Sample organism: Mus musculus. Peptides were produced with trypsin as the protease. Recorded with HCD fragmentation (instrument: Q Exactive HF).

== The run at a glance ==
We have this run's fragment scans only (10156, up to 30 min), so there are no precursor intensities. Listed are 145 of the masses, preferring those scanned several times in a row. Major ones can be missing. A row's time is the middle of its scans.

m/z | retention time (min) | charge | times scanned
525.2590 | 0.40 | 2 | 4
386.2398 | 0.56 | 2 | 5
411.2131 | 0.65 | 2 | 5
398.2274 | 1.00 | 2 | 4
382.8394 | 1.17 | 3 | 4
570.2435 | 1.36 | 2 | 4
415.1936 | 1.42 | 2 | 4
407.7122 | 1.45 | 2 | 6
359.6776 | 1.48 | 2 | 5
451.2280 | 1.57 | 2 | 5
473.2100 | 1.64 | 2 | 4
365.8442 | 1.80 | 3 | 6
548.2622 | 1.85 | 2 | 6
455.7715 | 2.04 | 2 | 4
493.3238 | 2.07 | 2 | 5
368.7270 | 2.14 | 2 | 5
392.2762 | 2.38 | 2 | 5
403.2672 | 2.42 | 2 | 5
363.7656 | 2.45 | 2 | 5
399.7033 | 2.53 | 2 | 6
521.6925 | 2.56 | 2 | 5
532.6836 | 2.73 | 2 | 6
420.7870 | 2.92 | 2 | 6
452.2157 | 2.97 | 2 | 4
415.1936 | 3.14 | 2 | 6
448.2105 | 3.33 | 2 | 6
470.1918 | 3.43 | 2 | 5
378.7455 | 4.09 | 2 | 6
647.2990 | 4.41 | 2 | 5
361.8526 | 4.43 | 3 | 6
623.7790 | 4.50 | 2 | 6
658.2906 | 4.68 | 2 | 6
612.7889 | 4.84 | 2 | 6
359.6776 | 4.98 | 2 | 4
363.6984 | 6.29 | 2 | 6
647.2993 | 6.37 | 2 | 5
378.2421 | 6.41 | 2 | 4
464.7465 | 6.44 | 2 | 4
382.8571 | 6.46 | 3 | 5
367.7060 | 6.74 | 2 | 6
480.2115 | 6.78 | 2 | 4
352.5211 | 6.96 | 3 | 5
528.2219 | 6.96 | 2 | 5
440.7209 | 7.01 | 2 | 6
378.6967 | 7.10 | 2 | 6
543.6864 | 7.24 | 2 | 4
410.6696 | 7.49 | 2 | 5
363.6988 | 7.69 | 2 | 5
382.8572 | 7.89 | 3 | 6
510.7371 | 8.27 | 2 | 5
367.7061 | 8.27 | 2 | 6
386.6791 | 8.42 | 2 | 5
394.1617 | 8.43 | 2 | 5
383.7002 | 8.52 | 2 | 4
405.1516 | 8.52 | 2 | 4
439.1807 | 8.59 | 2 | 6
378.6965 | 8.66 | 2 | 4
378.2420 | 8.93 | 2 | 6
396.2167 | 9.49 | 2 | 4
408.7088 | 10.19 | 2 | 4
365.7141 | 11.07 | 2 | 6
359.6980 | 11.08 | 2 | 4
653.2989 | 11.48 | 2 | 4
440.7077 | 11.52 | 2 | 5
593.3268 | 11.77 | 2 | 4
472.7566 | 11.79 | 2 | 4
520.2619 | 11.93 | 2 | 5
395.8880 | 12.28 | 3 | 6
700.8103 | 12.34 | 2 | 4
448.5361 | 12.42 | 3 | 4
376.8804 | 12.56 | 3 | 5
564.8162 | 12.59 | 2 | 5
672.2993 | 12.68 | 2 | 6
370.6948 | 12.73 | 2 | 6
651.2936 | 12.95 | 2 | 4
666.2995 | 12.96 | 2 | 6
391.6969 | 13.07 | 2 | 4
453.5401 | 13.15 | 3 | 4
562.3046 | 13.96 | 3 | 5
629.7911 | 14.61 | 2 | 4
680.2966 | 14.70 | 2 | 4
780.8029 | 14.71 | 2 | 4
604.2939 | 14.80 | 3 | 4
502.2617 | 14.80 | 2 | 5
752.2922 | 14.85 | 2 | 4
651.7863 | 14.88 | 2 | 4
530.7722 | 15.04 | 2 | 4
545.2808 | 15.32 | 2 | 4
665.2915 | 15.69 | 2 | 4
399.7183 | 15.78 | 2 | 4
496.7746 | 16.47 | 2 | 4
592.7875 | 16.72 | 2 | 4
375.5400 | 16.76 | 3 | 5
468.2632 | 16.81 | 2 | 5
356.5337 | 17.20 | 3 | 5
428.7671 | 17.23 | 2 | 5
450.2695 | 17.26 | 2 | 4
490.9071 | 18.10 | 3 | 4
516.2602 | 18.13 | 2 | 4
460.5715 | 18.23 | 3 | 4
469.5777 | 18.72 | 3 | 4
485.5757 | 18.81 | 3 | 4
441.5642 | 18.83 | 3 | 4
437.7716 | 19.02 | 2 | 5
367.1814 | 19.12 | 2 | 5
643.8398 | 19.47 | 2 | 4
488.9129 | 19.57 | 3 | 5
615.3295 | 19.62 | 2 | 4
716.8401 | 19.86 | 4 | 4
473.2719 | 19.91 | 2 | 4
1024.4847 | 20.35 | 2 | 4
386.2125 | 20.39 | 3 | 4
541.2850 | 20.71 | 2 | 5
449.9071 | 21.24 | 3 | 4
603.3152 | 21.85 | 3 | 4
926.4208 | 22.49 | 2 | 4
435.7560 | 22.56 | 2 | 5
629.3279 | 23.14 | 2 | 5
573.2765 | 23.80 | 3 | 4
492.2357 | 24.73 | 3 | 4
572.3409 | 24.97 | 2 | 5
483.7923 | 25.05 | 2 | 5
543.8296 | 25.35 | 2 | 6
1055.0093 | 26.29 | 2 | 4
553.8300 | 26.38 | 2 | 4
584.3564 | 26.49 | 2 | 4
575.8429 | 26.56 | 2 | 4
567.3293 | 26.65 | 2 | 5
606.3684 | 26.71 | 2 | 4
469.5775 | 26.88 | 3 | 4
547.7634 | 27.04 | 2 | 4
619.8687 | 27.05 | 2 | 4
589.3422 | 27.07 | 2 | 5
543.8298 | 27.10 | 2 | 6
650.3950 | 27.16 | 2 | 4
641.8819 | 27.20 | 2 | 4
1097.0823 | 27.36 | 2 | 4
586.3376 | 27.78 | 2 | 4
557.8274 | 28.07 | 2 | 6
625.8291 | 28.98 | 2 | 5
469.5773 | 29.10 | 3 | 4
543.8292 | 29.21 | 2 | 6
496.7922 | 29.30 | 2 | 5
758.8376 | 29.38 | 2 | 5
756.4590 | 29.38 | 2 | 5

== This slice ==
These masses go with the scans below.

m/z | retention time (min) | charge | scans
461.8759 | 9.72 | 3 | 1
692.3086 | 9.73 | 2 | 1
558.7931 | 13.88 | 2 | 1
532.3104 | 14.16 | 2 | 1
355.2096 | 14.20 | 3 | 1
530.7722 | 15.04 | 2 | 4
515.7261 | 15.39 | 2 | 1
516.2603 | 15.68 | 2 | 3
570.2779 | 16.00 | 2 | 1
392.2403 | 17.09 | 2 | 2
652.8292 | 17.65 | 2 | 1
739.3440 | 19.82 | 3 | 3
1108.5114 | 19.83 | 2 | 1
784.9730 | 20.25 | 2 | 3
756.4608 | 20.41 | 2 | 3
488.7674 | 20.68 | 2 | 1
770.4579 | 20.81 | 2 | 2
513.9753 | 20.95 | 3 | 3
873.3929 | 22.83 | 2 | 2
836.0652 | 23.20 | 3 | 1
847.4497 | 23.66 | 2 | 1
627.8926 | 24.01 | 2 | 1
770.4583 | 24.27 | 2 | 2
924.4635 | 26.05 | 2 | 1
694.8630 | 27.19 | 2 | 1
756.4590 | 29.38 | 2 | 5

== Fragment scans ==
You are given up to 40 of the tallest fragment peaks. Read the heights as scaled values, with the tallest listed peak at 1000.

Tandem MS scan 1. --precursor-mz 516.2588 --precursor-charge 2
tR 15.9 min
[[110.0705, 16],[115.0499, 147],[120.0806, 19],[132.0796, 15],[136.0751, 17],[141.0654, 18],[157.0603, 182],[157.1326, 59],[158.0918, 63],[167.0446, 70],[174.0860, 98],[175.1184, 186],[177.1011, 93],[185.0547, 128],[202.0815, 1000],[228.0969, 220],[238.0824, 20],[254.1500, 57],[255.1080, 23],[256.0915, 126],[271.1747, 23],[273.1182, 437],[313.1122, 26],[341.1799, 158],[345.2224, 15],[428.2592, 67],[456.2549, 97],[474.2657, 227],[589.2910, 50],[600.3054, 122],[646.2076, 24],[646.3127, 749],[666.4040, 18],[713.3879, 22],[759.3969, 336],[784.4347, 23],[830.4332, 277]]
Putative peptide: SNALGDT[+27.9949]GLR
Probability correct: 0.90
Identified fragments: y1 175.1184, y3 345.2224, y4 474.2657, y5 589.2910, y6 646.3127, y7 759.3969, y8 830.4332, b2 202.0815, b3 273.1182, y1-NH3 158.0918, y2-NH3 271.1747, y4-H2O 456.2549, b2-NH3 185.0547, b3-H2O 255.1080, b3-NH3 256.0915, a2 174.0860

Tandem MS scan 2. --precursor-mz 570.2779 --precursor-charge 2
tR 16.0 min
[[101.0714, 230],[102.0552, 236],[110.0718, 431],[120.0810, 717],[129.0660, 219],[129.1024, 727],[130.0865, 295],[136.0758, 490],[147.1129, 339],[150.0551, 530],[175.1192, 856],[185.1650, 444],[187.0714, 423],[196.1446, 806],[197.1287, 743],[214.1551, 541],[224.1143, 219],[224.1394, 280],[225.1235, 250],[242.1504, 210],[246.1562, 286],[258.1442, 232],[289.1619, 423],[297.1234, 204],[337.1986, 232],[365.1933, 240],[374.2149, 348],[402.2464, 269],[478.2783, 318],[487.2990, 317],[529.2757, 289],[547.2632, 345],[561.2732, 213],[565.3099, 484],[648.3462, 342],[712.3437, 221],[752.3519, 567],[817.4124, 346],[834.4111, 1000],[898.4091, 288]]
Putative peptide: QLGEM[+15.9949]YLNR
Probability correct: 0.99
Identified fragments: y1 175.1192, y2 289.1619, y3 402.2464, y4 565.3099, y5 712.3437, y7 898.4091, b2 242.1504, y5-CH4SO 648.3462, y7-CH4SO 834.4111, b2-H2O 224.1394, b2-NH3 225.1235, a1 101.0714, a2 214.1551, precursor-H2O++ 561.2732, E immonium 102.0552, Y immonium 136.0758

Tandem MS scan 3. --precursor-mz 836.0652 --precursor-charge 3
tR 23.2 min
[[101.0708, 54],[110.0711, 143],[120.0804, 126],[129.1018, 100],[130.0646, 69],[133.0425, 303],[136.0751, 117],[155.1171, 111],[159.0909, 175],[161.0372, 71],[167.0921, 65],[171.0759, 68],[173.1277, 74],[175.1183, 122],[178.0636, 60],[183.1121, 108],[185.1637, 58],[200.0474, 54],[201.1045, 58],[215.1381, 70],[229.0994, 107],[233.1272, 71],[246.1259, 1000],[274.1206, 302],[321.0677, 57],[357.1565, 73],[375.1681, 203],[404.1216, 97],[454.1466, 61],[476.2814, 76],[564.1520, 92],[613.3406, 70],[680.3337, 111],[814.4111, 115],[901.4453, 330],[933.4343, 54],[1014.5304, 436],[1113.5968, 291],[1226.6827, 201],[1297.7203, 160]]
Putative peptide: C[+57.0215]LTSAC[+57.0215]C[+57.0215]QDLALVLSSNHSLTR
Probability correct: 0.99
Identified fragments: y1 175.1183, y4 476.2814, y5 613.3406, y7 814.4111, y8 901.4453, y9 1014.5304, y10 1113.5968, y11 1226.6827, y12 1297.7203, b2 274.1206, b3 375.1681, b3-H2O 357.1565, a1 133.0425, a2 246.1259, int. LT 215.1381, int. C[+57.0215]C[+57.0215] 321.0677, int. C[+57.0215]QD 404.1216, int. C[+57.0215]C[+57.0215]QD 564.1520, Q immonium 101.0708, H immonium 110.0711

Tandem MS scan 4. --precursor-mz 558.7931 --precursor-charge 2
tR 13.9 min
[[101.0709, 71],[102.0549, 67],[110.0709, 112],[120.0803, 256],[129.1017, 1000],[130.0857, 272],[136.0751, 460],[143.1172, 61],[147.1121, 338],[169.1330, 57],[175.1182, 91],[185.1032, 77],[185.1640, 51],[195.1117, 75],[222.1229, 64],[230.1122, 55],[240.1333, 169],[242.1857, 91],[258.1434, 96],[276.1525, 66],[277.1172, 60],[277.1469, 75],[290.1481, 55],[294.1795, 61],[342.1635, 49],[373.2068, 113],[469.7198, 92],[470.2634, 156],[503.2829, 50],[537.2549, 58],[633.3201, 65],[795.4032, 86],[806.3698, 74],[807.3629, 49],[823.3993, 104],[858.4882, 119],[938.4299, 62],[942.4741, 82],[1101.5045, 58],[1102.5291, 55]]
Putative peptide: [+27.9949]-RPPTAGSQFK
Probability correct: 0.35
Identified fragments: y1 147.1121, y2 294.1795, b1 185.1032, b5++ 276.1525, b8 823.3993, y1-H2O 129.1017, y1-NH3 130.0857, b8-NH3 806.3698, a8 795.4032, int. TAG 230.1122, Q immonium 101.0709, F immonium 120.0803

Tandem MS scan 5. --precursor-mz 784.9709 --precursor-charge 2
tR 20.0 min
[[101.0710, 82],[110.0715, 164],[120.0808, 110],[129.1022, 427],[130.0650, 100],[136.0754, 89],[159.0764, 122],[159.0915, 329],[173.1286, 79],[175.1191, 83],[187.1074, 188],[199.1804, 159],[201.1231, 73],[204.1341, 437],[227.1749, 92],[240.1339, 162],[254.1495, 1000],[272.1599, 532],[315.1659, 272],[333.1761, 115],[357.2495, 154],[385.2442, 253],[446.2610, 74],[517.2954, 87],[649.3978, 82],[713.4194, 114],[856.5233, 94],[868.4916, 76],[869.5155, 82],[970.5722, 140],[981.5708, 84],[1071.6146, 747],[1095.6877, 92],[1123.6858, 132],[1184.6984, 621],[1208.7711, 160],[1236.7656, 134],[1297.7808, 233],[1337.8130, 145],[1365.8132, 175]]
Putative peptide: unidentified

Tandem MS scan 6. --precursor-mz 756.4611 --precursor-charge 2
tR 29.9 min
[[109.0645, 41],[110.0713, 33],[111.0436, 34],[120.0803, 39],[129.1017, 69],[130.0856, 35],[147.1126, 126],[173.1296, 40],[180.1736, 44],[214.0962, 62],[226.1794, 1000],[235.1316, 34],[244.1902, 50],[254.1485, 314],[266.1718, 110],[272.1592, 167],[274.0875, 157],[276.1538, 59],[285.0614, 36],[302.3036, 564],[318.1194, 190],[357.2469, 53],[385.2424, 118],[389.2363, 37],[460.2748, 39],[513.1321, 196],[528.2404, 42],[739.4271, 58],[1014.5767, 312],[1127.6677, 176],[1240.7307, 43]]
Putative peptide: ASLLITTRPVALEK
Probability correct: 0.99
Identified fragments: y1 147.1126, y2 276.1538, y3 389.2363, y4 460.2748, y9 1014.5767, y10 1127.6677, b3 272.1592, b4 385.2424, y1-H2O 129.1017, y1-NH3 130.0856, b3-H2O 254.1485, a4 357.2469

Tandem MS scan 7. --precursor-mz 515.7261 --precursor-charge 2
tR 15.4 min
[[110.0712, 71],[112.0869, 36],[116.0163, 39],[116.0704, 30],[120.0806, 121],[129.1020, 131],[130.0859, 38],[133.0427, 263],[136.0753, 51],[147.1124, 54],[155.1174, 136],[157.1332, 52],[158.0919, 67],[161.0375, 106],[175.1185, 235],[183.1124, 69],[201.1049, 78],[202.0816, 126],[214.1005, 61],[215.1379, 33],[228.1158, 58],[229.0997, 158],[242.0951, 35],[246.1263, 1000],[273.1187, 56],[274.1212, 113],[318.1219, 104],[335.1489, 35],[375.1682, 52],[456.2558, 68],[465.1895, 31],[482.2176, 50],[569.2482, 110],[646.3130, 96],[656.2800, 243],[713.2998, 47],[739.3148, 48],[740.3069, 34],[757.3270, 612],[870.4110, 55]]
Putative peptide: C[+57.0215]LTSSFC[+57.0215]R
Probability correct: 0.99
Identified fragments: y1 175.1185, y2 335.1489, y3 482.2176, y4 569.2482, y5 656.2800, y6 757.3270, y7 870.4110, b2 274.1212, b3 375.1682, y1-NH3 158.0919, y2-NH3 318.1219, y3-NH3 465.1895, y6-H2O 739.3148, y6-NH3 740.3069, a1 133.0427, a2 246.1263, int. LT 215.1379, R-NH3 immonium 112.0869, F immonium 120.0806

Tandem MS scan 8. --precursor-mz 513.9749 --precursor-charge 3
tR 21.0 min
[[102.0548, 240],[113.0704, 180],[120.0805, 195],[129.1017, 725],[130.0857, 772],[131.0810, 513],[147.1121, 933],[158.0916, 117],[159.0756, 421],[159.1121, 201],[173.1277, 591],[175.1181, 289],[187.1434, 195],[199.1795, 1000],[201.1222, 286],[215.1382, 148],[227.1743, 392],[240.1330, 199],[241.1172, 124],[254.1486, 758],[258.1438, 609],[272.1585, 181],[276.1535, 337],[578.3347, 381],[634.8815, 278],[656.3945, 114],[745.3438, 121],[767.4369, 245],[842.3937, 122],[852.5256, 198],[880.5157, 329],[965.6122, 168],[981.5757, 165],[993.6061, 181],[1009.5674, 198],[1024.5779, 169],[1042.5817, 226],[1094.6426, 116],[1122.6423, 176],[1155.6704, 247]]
Putative peptide: ASLLITT[+27.9949]RPVALEK
Probability correct: 0.45
Other candidates: ASLLIT[+27.9949]TRPVALEK (confidence 0.40)
Too few site-determining ions to place the modification firmly.
Identified fragments for the first candidate: y1 147.1121, y2 276.1535, y6 656.3945, y9 1042.5817, y10 1155.6704, y10++ 578.3347, y11++ 634.8815, b2 159.0756, b3 272.1585, b9 981.5757, y1-H2O 129.1017, y1-NH3 130.0857, y2-H2O 258.1438, y9-H2O 1024.5779, b3-H2O 254.1486, a2 131.0810, int. SL-CO 173.1277, int. IT-CO 187.1434, int. LL-CO 199.1795, int. SL 201.1222, int. IT 215.1382, int. LL 227.1743, E immonium 102.0548

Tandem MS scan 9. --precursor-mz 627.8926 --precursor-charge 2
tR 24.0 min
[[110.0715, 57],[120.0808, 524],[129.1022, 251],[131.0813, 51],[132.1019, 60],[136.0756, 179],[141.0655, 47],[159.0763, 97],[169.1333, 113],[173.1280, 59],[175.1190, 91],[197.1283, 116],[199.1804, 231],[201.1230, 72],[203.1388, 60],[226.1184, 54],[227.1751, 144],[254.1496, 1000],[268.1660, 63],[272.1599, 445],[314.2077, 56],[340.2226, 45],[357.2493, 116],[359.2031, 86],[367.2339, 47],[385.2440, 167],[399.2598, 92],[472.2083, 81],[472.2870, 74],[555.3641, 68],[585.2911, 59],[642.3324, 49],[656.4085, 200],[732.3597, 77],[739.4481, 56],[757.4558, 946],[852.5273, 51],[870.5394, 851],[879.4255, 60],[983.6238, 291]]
Relative to scan 6, the neutral mass is about 257.14 Da lighter. Shared peaks include scan 6's b3 and b4. Moved by the same mass: that scan's y3 to 132.1019 (y1 here), y4 to 203.1388 (y2 here), y9 to 757.4558 (y7 here), y10 to 870.5394 (y8 here).
Putative peptide: ASLLITTRPVAL
Probability correct: 0.99
Identified fragments: y1 132.1019, y2 203.1388, y4 399.2598, y5 555.3641, y6 656.4085, y7 757.4558, y8 870.5394, y9 983.6238, b2 159.0763, b3 272.1599, b4 385.2440, y7-H2O 739.4481, y8-H2O 852.5273, b2-H2O 141.0655, b3-H2O 254.1496, b4-H2O 367.2339, a2 131.0813, a4 357.2493, int. PV-CO 169.1333, int. SL-CO 173.1280, int. PV 197.1283, int. LL-CO 199.1804, int. SL 201.1230, int. LL 227.1751, int. PVA 268.1660, int. SLL 314.2077, int. TTR 359.2031, int. ITTR 472.2870

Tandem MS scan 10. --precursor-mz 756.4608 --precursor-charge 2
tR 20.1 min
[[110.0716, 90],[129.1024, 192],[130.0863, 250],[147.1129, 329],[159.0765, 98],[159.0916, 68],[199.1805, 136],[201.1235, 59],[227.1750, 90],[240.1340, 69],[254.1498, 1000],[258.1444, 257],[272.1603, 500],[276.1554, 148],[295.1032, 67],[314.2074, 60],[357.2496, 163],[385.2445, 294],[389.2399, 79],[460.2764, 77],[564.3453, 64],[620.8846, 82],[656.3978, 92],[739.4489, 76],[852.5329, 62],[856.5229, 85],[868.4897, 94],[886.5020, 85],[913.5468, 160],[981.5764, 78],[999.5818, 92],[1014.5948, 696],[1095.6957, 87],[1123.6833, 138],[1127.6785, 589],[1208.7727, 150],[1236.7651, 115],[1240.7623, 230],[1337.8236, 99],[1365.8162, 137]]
The same precursor as scan 6, but 10 min earlier. Shared peaks include scan 6's b3, b4, y1, y2, y3, y4, y9 and y10.
Putative peptide: ASLLITTRPVALEK
Probability correct: 0.99
Identified fragments: y1 147.1129, y2 276.1554, y3 389.2399, y4 460.2764, y6 656.3978, y8 913.5468, y9 1014.5948, y10 1127.6785, y10++ 564.3453, y11 1240.7623, y11++ 620.8846, b2 159.0765, b3 272.1603, b4 385.2445, b8 856.5229, b11 1123.6833, b12 1236.7651, b13 1365.8162, y1-H2O 129.1024, y1-NH3 130.0863, y2-H2O 258.1444, b3-H2O 254.1498, a4 357.2496, a11 1095.6957, a12 1208.7727, a13 1337.8236, int. LL-CO 199.1805, int. SL 201.1235, int. LL 227.1750, int. SLL 314.2074

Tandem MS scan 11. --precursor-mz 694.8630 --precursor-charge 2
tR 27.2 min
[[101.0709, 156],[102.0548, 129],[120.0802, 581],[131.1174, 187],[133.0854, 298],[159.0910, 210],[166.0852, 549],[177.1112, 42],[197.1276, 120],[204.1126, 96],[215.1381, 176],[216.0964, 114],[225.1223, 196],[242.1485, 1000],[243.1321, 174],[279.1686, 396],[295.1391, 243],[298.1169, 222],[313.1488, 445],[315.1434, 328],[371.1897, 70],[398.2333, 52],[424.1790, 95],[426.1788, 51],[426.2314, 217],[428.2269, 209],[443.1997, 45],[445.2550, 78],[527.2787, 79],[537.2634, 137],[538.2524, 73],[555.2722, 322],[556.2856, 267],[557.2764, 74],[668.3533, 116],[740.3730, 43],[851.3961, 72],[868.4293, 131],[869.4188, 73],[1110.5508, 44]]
Putative peptide: LQWQPSQLELF
Probability correct: 0.99
Identified fragments: y1 166.0852, y2 279.1686, b2 242.1485, b3 428.2269, b4 556.2856, b6 740.3730, b7 868.4293, b9 1110.5508, b2-NH3 225.1223, b7-NH3 851.3961, int. LE-CO 215.1381, int. SQ 216.0964, int. LE 243.1321, int. QPS-H2O 295.1391, int. QPS 313.1488, int. QW 315.1434, int. QLE 371.1897, int. PSQL 426.2314, int. QWQ 443.1997, int. PSQLE 555.2722, int. PSQLEL 668.3533, Q immonium 101.0709, E immonium 102.0548, F immonium 120.0802, W immonium 159.0910

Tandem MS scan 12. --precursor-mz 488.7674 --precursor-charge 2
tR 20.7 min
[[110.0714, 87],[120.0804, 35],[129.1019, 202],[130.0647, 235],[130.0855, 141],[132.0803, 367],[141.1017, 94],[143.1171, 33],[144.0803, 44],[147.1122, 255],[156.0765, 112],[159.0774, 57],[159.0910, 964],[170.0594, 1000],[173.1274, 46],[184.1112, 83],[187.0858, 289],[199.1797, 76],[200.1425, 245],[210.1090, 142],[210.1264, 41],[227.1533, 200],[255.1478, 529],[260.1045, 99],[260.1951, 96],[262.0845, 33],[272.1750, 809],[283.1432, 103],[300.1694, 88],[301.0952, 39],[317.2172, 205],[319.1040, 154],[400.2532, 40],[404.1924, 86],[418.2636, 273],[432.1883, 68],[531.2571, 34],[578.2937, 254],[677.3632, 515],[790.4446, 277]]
Putative peptide: WIVC[+57.0215]TGLK
Probability correct: 0.99
Identified fragments: y1 147.1122, y2 260.1951, y3 317.2172, y4 418.2636, y5 578.2937, y6 677.3632, y7 790.4446, b2 300.1694, y1-H2O 129.1019, y1-NH3 130.0855, y4-H2O 400.2532, a2 272.1750, int. TG 159.0774, int. VC[+57.0215] 260.1045, int. C[+57.0215]T 262.0845, int. C[+57.0215]TG-H2O 301.0952, int. C[+57.0215]TG 319.1040, int. C[+57.0215]TGL 432.1883, W immonium 159.0910

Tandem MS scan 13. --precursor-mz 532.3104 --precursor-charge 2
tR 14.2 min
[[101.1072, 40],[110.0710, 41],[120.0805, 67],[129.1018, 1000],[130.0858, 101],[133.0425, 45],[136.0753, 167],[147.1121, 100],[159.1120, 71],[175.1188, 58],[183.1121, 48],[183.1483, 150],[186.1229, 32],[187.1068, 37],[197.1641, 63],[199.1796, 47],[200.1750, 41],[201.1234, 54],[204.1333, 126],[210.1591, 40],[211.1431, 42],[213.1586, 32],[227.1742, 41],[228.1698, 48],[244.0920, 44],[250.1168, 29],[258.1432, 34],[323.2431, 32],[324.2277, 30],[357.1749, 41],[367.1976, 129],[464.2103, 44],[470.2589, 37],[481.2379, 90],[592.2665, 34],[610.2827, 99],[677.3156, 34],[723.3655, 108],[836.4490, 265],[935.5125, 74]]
Putative peptide: KVLLENYGK
Probability correct: 0.99
Identified fragments: y1 147.1121, y2 204.1333, y3 367.1976, y4 481.2379, y5 610.2827, y6 723.3655, y7 836.4490, y8 935.5125, b2 228.1698, y1-H2O 129.1018, y1-NH3 130.0858, y2-H2O 186.1229, y2-NH3 187.1068, y4-NH3 464.2103, y5-H2O 592.2665, b2-H2O 210.1591, b2-NH3 211.1431, b3-H2O 323.2431, b3-NH3 324.2277, a1 101.1072, a2 200.1750, int. LL-CO 199.1796, int. VL 213.1586, int. LL 227.1742, int. EN 244.0920, int. LEN 357.1749, int. LLEN 470.2589, Y immonium 136.0753

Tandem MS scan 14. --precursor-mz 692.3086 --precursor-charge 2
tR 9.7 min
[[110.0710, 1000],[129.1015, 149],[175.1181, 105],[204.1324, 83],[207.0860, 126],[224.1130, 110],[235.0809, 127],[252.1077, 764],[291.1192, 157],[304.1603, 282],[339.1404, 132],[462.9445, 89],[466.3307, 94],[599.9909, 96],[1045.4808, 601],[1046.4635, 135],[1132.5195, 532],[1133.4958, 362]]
Putative peptide: HNSPKEEEEER
Probability correct: 0.80
Identified fragments: y1 175.1181, y2 304.1603, y8 1045.4808, y9 1132.5195, b2 252.1077, b3 339.1404, b2-NH3 235.0809, a2 224.1130, H immonium 110.0710

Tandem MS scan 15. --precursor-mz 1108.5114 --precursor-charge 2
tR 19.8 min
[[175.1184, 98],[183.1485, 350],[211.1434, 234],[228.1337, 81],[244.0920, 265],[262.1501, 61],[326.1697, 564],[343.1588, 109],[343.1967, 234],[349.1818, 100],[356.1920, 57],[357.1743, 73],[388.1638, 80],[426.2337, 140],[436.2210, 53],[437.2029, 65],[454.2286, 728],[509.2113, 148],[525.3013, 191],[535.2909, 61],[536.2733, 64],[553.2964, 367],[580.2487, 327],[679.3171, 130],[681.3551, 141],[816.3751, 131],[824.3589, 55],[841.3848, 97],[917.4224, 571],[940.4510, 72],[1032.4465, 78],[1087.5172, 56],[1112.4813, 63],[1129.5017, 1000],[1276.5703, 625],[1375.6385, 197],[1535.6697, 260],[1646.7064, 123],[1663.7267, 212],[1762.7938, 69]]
Putative peptide: PLDQVQC[+57.0215]VFPDTHVAC[+57.0215]SSR
Probability correct: 0.99
Identified fragments: y1 175.1184, y2 262.1501, y3 349.1818, y4 509.2113, y5 580.2487, y6 679.3171, y7 816.3751, y8 917.4224, y9 1032.4465, y10 1129.5017, y11 1276.5703, y12 1375.6385, y13 1535.6697, y14 1663.7267, y15 1762.7938, b2 211.1434, b3 326.1697, b4 454.2286, b5 553.2964, b6 681.3551, b7 841.3848, b8 940.4510, b9 1087.5172, y10-NH3 1112.4813, y14-NH3 1646.7064, b4-H2O 436.2210, b4-NH3 437.2029, b5-H2O 535.2909, b5-NH3 536.2733, b7-NH3 824.3589, a2 183.1485, a4 426.2337, a5 525.3013, int. QV 228.1337, int. DQ 244.0920, int. DQV 343.1588, int. QVQ 356.1920, int. LDQ 357.1743, int. VQC[+57.0215] 388.1638

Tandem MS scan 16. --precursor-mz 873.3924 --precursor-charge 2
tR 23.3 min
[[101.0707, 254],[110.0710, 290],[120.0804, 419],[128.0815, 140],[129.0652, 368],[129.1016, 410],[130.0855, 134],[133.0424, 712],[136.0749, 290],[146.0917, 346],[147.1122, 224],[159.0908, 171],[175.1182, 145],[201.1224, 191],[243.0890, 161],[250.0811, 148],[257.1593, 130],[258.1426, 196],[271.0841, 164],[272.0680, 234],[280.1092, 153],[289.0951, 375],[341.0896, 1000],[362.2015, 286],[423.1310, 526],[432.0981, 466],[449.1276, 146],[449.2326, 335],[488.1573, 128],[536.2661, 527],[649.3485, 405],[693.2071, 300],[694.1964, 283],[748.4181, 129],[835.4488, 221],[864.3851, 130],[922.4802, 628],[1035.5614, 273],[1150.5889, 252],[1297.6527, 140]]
Putative peptide: QC[+57.0215]C[+57.0215]FDISSVLSSSQK
Probability correct: 0.99
Identified fragments: y1 147.1122, y3 362.2015, y4 449.2326, y5 536.2661, y6 649.3485, y7 748.4181, y8 835.4488, y9 922.4802, y10 1035.5614, y11 1150.5889, y12 1297.6527, b2 289.0951, b3 449.1276, y1-H2O 129.1016, y1-NH3 130.0855, y2-H2O 257.1593, y2-NH3 258.1426, b2-H2O 271.0841, b2-NH3 272.0680, b3-NH3 432.0981, b5-H2O 693.2071, b5-NH3 694.1964, a1 101.0707, precursor-H2O++ 864.3851, int. IS 201.1224, int. C[+57.0215]FD 423.1310, F immonium 120.0804, C(cam) immonium 133.0424

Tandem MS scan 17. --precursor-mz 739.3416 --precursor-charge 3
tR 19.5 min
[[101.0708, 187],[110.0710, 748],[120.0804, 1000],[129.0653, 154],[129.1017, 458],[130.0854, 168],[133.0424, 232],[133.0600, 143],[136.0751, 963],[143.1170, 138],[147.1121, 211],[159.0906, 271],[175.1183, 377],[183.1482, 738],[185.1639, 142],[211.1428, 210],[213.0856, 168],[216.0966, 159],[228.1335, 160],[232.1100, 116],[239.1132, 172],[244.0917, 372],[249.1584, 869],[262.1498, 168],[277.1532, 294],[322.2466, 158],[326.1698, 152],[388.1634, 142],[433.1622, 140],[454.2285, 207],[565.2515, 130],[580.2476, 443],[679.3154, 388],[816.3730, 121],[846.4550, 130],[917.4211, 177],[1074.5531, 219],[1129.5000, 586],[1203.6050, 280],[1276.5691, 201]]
The same neutral mass as scan 15, at another charge and at about the same time. Recurring here: scan 15's y1, y2, y5, y6, y7, y8, y10 and y11.
Putative peptide: PLDQVQC[+57.0215]VFPDTHVAC[+57.0215]SSR
Probability correct: 0.99
Identified fragments: y1 175.1183, y2 262.1498, y5 580.2476, y6 679.3154, y7 816.3730, y8 917.4211, y10 1129.5000, y10++ 565.2515, y11 1276.5691, b2 211.1428, b3 326.1698, b4 454.2285, a2 183.1482, int. PD 213.0856, int. DQ-CO 216.0966, int. QV 228.1335, int. TH 239.1132, int. DQ 244.0917, int. VQC[+57.0215] 388.1634, Q immonium 101.0708, H immonium 110.0710, F immonium 120.0804, C(cam) immonium 133.0424

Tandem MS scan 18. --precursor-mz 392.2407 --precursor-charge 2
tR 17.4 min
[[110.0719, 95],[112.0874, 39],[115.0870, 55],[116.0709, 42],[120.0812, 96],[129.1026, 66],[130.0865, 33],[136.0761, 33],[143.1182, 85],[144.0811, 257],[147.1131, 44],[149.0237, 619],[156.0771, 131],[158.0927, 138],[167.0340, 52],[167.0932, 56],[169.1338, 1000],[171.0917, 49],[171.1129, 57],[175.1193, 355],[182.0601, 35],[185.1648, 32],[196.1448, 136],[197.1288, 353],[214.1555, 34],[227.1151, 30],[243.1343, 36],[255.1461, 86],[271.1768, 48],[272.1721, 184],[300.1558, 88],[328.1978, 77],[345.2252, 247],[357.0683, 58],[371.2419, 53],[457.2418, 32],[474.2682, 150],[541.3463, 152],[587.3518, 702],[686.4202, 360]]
Putative peptide: PVLEGLR
Probability correct: 0.99
Identified fragments: y1 175.1193, y3 345.2252, y4 474.2682, y5 587.3518, y6 686.4202, b2 197.1288, y1-NH3 158.0927, y2-NH3 271.1768, y3-NH3 328.1978, y4-NH3 457.2418, a2 169.1338, int. GL-CO 143.1182, int. GL 171.1129, int. LE 243.1343, int. LEG 300.1558, R-NH3 immonium 112.0874

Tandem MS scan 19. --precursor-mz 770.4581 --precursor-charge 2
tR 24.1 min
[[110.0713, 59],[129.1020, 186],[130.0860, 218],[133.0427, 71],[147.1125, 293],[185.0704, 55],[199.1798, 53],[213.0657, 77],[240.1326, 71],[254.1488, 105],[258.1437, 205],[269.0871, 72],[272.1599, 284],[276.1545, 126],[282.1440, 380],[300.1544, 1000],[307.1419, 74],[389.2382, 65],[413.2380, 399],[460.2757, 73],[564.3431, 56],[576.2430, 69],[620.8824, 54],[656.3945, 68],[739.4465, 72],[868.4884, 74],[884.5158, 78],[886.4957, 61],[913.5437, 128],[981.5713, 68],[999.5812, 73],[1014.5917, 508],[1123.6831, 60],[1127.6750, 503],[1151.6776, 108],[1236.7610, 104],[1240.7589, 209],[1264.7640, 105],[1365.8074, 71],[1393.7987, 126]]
Against scan 6, this peptide measures about 27.99 Da heavier. The peaks in common include that scan's y1, y2, y3, y4, y9 and y10. Shifted by that mass: that scan's b3 to 300.1544, b4 to 413.2380.
Putative peptide: [+27.9949]-ASLLITTRPVALEK
Probability correct: 0.80
Other candidates: AS[+27.9949]LLITTRPVALEK (confidence 0.10)
Too few site-determining ions to place the modification firmly.
Identified fragments for the first candidate: y1 147.1125, y2 276.1545, y3 389.2382, y4 460.2757, y6 656.3945, y8 913.5437, y9 1014.5917, y10 1127.6750, y10++ 564.3431, y11 1240.7589, y11++ 620.8824, b3 300.1544, b4 413.2380, b8 884.5158, b9 981.5713, b11 1151.6776, b12 1264.7640, b13 1393.7987, y1-H2O 129.1020, y1-NH3 130.0860, y2-H2O 258.1437, b3-H2O 282.1440, a3 272.1599, a11 1123.6831, a12 1236.7610, a13 1365.8074

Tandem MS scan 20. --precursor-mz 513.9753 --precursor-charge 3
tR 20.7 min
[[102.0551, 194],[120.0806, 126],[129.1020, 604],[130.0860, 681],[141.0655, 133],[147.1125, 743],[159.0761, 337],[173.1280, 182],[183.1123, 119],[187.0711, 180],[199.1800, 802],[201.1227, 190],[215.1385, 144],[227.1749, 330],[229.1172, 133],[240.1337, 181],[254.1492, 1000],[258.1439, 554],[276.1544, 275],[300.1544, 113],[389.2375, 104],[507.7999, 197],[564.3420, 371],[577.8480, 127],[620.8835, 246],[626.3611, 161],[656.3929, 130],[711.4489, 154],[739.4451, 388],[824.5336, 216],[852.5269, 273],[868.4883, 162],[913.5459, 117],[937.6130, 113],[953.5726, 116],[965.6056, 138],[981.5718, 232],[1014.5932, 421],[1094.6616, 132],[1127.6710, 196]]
Relative to scan 6, this peptide measures about 28.00 Da heavier. Recurring here: that scan's y1, y2, y3, y9 and y10. Moved by the same mass: scan 6's b3 to 300.1544.
Putative peptide: [+27.9949]-ASLLITTRPVALEK
Probability correct: 0.55
Other candidates: AS[+27.9949]LLITTRPVALEK (confidence 0.15)
Too few site-determining ions to place the modification firmly.
Identified fragments for the first candidate: y1 147.1125, y2 276.1544, y3 389.2375, y6 656.3929, y8 913.5459, y9 1014.5932, y9++ 507.7999, y10 1127.6710, y10++ 564.3420, y11++ 620.8835, b2 187.0711, b3 300.1544, b9 981.5718, y1-H2O 129.1020, y1-NH3 130.0860, y2-H2O 258.1439, a2 159.0761, a9 953.5726, int. SL-CO 173.1280, int. SL-H2O 183.1123, int. LL-CO 199.1800, int. SL 201.1227, int. IT 215.1385, int. LL 227.1749, E immonium 102.0551

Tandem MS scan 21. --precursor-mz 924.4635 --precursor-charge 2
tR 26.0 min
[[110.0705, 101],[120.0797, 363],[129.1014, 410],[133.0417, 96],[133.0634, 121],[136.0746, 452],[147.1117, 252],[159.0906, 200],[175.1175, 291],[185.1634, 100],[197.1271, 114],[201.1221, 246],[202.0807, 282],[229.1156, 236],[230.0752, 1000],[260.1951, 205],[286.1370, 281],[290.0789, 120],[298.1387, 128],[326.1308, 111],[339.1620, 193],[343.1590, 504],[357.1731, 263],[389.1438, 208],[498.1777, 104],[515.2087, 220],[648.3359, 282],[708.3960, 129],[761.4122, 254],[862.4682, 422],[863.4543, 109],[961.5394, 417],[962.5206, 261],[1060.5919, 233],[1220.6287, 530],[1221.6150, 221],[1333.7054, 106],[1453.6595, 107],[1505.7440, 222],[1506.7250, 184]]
Putative peptide: NDLGDLC[+57.0215]VVTLC[+57.0215]EVLK
Probability correct: 0.99
Identified fragments: y1 147.1117, y2 260.1951, y5 648.3359, y6 761.4122, y7 862.4682, y8 961.5394, y9 1060.5919, y10 1220.6287, y11 1333.7054, y13 1505.7440, b2 230.0752, b3 343.1590, b5 515.2087, y1-H2O 129.1014, b3-NH3 326.1308, b5-NH3 498.1777, a2 202.0807, int. VT 201.1221, int. DL 229.1156, int. DLG 286.1370, int. C[+57.0215]E 290.0789, int. DLC[+57.0215] 389.1438, C(cam) immonium 133.0417

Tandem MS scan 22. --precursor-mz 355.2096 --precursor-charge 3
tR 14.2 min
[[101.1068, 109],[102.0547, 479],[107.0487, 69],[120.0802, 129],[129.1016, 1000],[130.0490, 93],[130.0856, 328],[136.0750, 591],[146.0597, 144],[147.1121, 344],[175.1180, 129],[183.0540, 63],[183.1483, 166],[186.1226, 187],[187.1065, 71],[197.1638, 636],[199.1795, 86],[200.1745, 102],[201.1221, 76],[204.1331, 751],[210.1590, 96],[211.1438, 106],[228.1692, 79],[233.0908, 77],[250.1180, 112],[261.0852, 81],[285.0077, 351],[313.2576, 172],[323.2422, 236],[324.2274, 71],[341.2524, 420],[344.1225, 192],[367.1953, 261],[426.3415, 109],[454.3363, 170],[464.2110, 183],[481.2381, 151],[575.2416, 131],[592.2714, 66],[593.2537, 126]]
Same neutral mass as scan 13, at another charge and at about the same time. The peaks in common include scan 13's b2, y1, y2, y3 and y4.
Putative peptide: KVLLENYGK
Probability correct: 0.99
Identified fragments: y1 147.1121, y2 204.1331, y3 367.1953, y4 481.2381, b2 228.1692, b3 341.2524, b4 454.3363, y1-H2O 129.1016, y1-NH3 130.0856, y2-H2O 186.1226, y2-NH3 187.1065, y4-NH3 464.2110, y5-H2O 592.2714, y5-NH3 593.2537, b2-H2O 210.1590, b2-NH3 211.1438, b3-H2O 323.2422, b3-NH3 324.2274, a1 101.1068, a2 200.1745, a3 313.2576, a4 426.3415, E immonium 102.0547, Y immonium 136.0750

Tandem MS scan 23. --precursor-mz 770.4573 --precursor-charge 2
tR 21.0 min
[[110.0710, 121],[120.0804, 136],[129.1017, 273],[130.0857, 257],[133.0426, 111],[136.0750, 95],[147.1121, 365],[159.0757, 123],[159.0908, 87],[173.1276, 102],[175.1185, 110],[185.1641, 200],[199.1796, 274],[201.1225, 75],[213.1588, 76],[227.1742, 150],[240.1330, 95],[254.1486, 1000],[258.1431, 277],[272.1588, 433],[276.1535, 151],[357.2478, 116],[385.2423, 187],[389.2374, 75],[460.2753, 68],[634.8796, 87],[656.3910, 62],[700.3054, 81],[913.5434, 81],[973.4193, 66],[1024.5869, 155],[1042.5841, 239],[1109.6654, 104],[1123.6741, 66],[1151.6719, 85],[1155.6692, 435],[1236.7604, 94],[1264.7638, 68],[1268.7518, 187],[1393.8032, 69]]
Compared with scan 6, the neutral mass is about 27.99 Da heavier. Recurring here: that scan's b3, b4, y1, y2, y3 and y4. Shifted by that mass: that scan's y9 to 1042.5841, y10 to 1155.6692.
Putative peptide: ASLLIT[+27.9949]TRPVALEK
Probability correct: 0.85
Identified fragments: y1 147.1121, y2 276.1535, y3 389.2374, y4 460.2753, y6 656.3910, y8 913.5434, y9 1042.5841, y10 1155.6692, y11 1268.7518, y11++ 634.8796, b2 159.0757, b3 272.1588, b4 385.2423, b11 1151.6719, b12 1264.7638, b13 1393.8032, y1-H2O 129.1017, y1-NH3 130.0857, y2-H2O 258.1431, b3-H2O 254.1486, a4 357.2478, a11 1123.6741, a12 1236.7604, int. SL-CO 173.1276, int. LL-CO 199.1796, int. SL 201.1225, int. LL 227.1742

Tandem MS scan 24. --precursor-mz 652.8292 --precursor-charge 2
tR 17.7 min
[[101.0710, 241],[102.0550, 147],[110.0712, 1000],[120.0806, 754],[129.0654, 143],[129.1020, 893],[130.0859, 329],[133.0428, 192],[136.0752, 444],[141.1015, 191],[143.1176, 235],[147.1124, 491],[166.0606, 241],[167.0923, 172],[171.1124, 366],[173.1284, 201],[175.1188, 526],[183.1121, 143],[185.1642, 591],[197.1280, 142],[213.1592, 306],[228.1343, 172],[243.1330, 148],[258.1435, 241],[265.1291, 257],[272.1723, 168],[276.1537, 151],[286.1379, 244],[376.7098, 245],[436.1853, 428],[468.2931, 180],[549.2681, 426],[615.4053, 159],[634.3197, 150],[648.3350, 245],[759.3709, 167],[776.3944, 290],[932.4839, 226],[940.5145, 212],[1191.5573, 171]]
Putative peptide: LGDSGVQVLC[+57.0215]EK
Probability correct: 0.99
Identified fragments: y1 147.1124, y2 276.1537, y3 436.1853, y4 549.2681, y5 648.3350, y6 776.3944, y8 932.4839, y11 1191.5573, b2 171.1124, b3 286.1379, y1-H2O 129.1020, y1-NH3 130.0859, y6-NH3 759.3709, a2 143.1176, a3 258.1435, Q immonium 101.0710, E immonium 102.0550, C(cam) immonium 133.0428

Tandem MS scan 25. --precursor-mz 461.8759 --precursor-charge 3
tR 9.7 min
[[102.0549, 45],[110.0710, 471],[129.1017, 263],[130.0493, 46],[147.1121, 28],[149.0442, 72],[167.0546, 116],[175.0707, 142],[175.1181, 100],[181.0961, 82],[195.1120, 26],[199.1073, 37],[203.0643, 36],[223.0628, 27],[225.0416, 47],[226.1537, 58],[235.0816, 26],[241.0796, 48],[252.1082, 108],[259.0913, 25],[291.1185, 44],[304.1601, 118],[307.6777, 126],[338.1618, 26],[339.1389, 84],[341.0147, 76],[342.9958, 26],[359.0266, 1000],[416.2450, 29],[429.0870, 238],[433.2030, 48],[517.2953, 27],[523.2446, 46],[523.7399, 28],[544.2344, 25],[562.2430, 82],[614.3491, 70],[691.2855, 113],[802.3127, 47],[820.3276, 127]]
Putative peptide: HNSPKEEEEER
Probability correct: 0.99
Identified fragments: y1 175.1181, y2 304.1601, y3 433.2030, y4 562.2430, y5 691.2855, y6 820.3276, y8++ 523.2446, b2 252.1082, b3 339.1389, y4-H2O 544.2344, y6-H2O 802.3127, b2-NH3 235.0816, b6-H2O++ 338.1618, E immonium 102.0549, H immonium 110.0710

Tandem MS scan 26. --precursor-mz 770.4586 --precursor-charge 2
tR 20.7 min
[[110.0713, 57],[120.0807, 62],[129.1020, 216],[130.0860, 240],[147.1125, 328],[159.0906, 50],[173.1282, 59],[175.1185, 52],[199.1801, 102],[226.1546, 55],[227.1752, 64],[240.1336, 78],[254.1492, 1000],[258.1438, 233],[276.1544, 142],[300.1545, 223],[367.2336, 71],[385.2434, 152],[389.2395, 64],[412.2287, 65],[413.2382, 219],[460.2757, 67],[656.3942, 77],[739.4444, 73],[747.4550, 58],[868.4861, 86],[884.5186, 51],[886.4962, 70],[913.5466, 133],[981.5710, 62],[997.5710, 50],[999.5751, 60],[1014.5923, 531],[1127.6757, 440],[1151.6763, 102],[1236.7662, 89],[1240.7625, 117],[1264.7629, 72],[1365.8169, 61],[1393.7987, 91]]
Same precursor as scan 23 and at about the same time. A modification may sit on another residue here, which would move the fragments between the two sites. Recurring here: that scan's b12, b13, y1, y2, y3, y4, y6 and y8.
Putative peptide: [+27.9949]-ASLLITTRPVALEK
Probability correct: 0.80
Other candidates: AS[+27.9949]LLITTRPVALEK (confidence 0.05)
Too few site-determining ions to place the modification firmly.
Identified fragments for the first candidate: y1 147.1125, y2 276.1544, y3 389.2395, y4 460.2757, y6 656.3942, y8 913.5466, y9 1014.5923, y10 1127.6757, y11 1240.7625, b3 300.1545, b4 413.2382, b8 884.5186, b9 981.5710, b11 1151.6763, b12 1264.7629, b13 1393.7987, y1-H2O 129.1020, y1-NH3 130.0860, y2-H2O 258.1438, y9-NH3 997.5710, a4 385.2434, a12 1236.7662, int. LL-CO 199.1801, int. LL 227.1752

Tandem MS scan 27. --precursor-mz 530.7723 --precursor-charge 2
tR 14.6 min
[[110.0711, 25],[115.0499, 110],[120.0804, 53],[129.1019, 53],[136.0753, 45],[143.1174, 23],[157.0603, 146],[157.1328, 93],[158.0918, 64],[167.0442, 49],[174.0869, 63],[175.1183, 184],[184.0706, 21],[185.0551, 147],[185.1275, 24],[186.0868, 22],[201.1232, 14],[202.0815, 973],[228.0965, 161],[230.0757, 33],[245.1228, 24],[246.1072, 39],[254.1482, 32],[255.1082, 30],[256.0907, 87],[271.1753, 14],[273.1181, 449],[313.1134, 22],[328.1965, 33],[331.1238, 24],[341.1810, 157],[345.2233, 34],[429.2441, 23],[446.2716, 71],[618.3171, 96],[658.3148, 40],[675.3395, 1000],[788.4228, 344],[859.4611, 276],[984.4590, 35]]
Against scan 1, this peptide measures about 29.03 Da heavier. Shared peaks include that scan's b2, b3, y1 and y3. Moved by the same mass: scan 1's y5 to 618.3171, y6 to 675.3395, y7 to 788.4228, y8 to 859.4611.
Putative peptide: SNALGD[+57.0215]TGLR
Probability correct: 0.90
Identified fragments: y1 175.1183, y3 345.2233, y4 446.2716, y5 618.3171, y6 675.3395, y7 788.4228, y8 859.4611, b2 202.0815, b3 273.1181, y1-NH3 158.0918, y2-NH3 271.1753, y3-NH3 328.1965, y4-NH3 429.2441, y6-NH3 658.3148, b2-H2O 184.0706, b2-NH3 185.0551, b3-H2O 255.1082, b3-NH3 256.0907, a2 174.0869, a3 245.1228, int. AL-CO 157.1328, int. AL 185.1275, int. NA 186.0868, int. GD[+57.0215] 230.0757, int. GD[+57.0215]T-H2O 313.1134, int. GD[+57.0215]T 331.1238

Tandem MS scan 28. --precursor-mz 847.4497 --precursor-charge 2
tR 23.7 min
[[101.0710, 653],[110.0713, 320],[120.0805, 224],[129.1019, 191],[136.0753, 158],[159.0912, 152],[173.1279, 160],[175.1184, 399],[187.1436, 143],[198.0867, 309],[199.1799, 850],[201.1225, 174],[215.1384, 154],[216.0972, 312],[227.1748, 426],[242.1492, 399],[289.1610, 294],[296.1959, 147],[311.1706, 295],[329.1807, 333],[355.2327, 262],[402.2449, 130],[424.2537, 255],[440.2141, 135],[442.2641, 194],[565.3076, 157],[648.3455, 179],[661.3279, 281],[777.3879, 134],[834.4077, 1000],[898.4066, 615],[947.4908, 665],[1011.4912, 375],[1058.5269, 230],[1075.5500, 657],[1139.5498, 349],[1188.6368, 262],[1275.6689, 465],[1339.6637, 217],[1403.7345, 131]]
Against scan 2, this peptide measures about 554.34 Da heavier. Shared peaks include scan 2's y1, y2, y3, y4 and y7.
Putative peptide: LLQSLQLGEM[+15.9949]YLNR
Probability correct: 0.99
Identified fragments: y1 175.1184, y2 289.1610, y3 402.2449, y4 565.3076, y7 898.4066, y8 1011.4912, y9 1139.5498, y11 1339.6637, b2 227.1748, b3 355.2327, b4 442.2641, y5-CH4SO 648.3455, y6-CH4SO 777.3879, y7-CH4SO 834.4077, y8-CH4SO 947.4908, y9-CH4SO 1075.5500, y10-CH4SO 1188.6368, y11-CH4SO 1275.6689, y11-H2O++ 661.3279, b4-H2O 424.2537, a2 199.1799, int. LQS-H2O 311.1706, int. LQS 329.1807, Q immonium 101.0710, Y immonium 136.0753

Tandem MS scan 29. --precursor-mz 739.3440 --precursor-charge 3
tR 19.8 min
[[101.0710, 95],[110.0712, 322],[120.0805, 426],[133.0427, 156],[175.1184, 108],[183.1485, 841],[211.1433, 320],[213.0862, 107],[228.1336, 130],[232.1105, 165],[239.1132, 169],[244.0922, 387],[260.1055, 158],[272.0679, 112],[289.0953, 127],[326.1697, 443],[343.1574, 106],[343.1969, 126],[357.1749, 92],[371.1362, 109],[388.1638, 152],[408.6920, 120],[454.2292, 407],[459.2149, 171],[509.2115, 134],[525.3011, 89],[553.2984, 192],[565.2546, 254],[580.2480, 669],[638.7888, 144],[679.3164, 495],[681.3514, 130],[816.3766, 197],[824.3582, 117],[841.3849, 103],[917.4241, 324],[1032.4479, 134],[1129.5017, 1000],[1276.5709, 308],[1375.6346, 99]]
The same neutral mass as scan 15, at another charge and at about the same time. Recurring here: scan 15's y5, y6, y7, y8, y9, y10, y11 and y12.
Putative peptide: PLDQVQC[+57.0215]VFPDTHVAC[+57.0215]SSR
Probability correct: 0.99
Identified fragments: y1 175.1184, y4 509.2115, y5 580.2480, y6 679.3164, y7 816.3766, y7++ 408.6920, y8 917.4241, y8++ 459.2149, y9 1032.4479, y10 1129.5017, y10++ 565.2546, y11 1276.5709, y11++ 638.7888, y12 1375.6346, b2 211.1433, b3 326.1697, b4 454.2292, b5 553.2984, b6 681.3514, b7 841.3849, b7-NH3 824.3582, a2 183.1485, a5 525.3011, int. PD 213.0862, int. QV 228.1336, int. C[+57.0215]V-CO 232.1105, int. TH 239.1132, int. DQ 244.0922, int. C[+57.0215]V 260.1055, int. QC[+57.0215] 289.0953, int. DQV 343.1574, int. LDQ 357.1749, int. VQC[+57.0215] 388.1638, Q immonium 101.0710, H immonium 110.0712, F immonium 120.0805, C(cam) immonium 133.0427

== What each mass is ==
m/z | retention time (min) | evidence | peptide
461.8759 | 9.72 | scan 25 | HNSPKEEEEER
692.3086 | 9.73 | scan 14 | HNSPKEEEEER (uncertain)
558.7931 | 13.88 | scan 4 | [+27.9949]-RPPTAGSQFK (only a guess)
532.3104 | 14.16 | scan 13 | KVLLENYGK
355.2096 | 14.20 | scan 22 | KVLLENYGK
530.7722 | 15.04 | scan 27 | SNALGD[+57.0215]TGLR
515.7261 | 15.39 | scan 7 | C[+57.0215]LTSSFC[+57.0215]R
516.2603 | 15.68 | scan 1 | SNALGDT[+27.9949]GLR
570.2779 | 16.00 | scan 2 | QLGEM[+15.9949]YLNR
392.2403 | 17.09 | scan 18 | PVLEGLR
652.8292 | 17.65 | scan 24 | LGDSGVQVLC[+57.0215]EK
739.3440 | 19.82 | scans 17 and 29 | PLDQVQC[+57.0215]VFPDTHVAC[+57.0215]SSR
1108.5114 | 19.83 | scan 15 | PLDQVQC[+57.0215]VFPDTHVAC[+57.0215]SSR
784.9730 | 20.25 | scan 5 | no label
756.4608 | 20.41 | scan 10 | ASLLITTRPVALEK
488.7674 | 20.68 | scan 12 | WIVC[+57.0215]TGLK
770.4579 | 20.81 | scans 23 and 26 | ASLLIT[+27.9949]TRPVALEK
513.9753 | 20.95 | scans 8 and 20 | [+27.9949]-ASLLITTRPVALEK (uncertain)
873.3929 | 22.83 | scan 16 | QC[+57.0215]C[+57.0215]FDISSVLSSSQK
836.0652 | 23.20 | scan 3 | C[+57.0215]LTSAC[+57.0215]C[+57.0215]QDLALVLSSNHSLTR
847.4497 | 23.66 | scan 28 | LLQSLQLGEM[+15.9949]YLNR
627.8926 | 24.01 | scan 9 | ASLLITTRPVAL
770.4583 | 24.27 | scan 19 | [+27.9949]-ASLLITTRPVALEK (site uncertain)
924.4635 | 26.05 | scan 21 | NDLGDLC[+57.0215]VVTLC[+57.0215]EVLK
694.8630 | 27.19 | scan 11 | LQWQPSQLELF
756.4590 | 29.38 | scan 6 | ASLLITTRPVALEK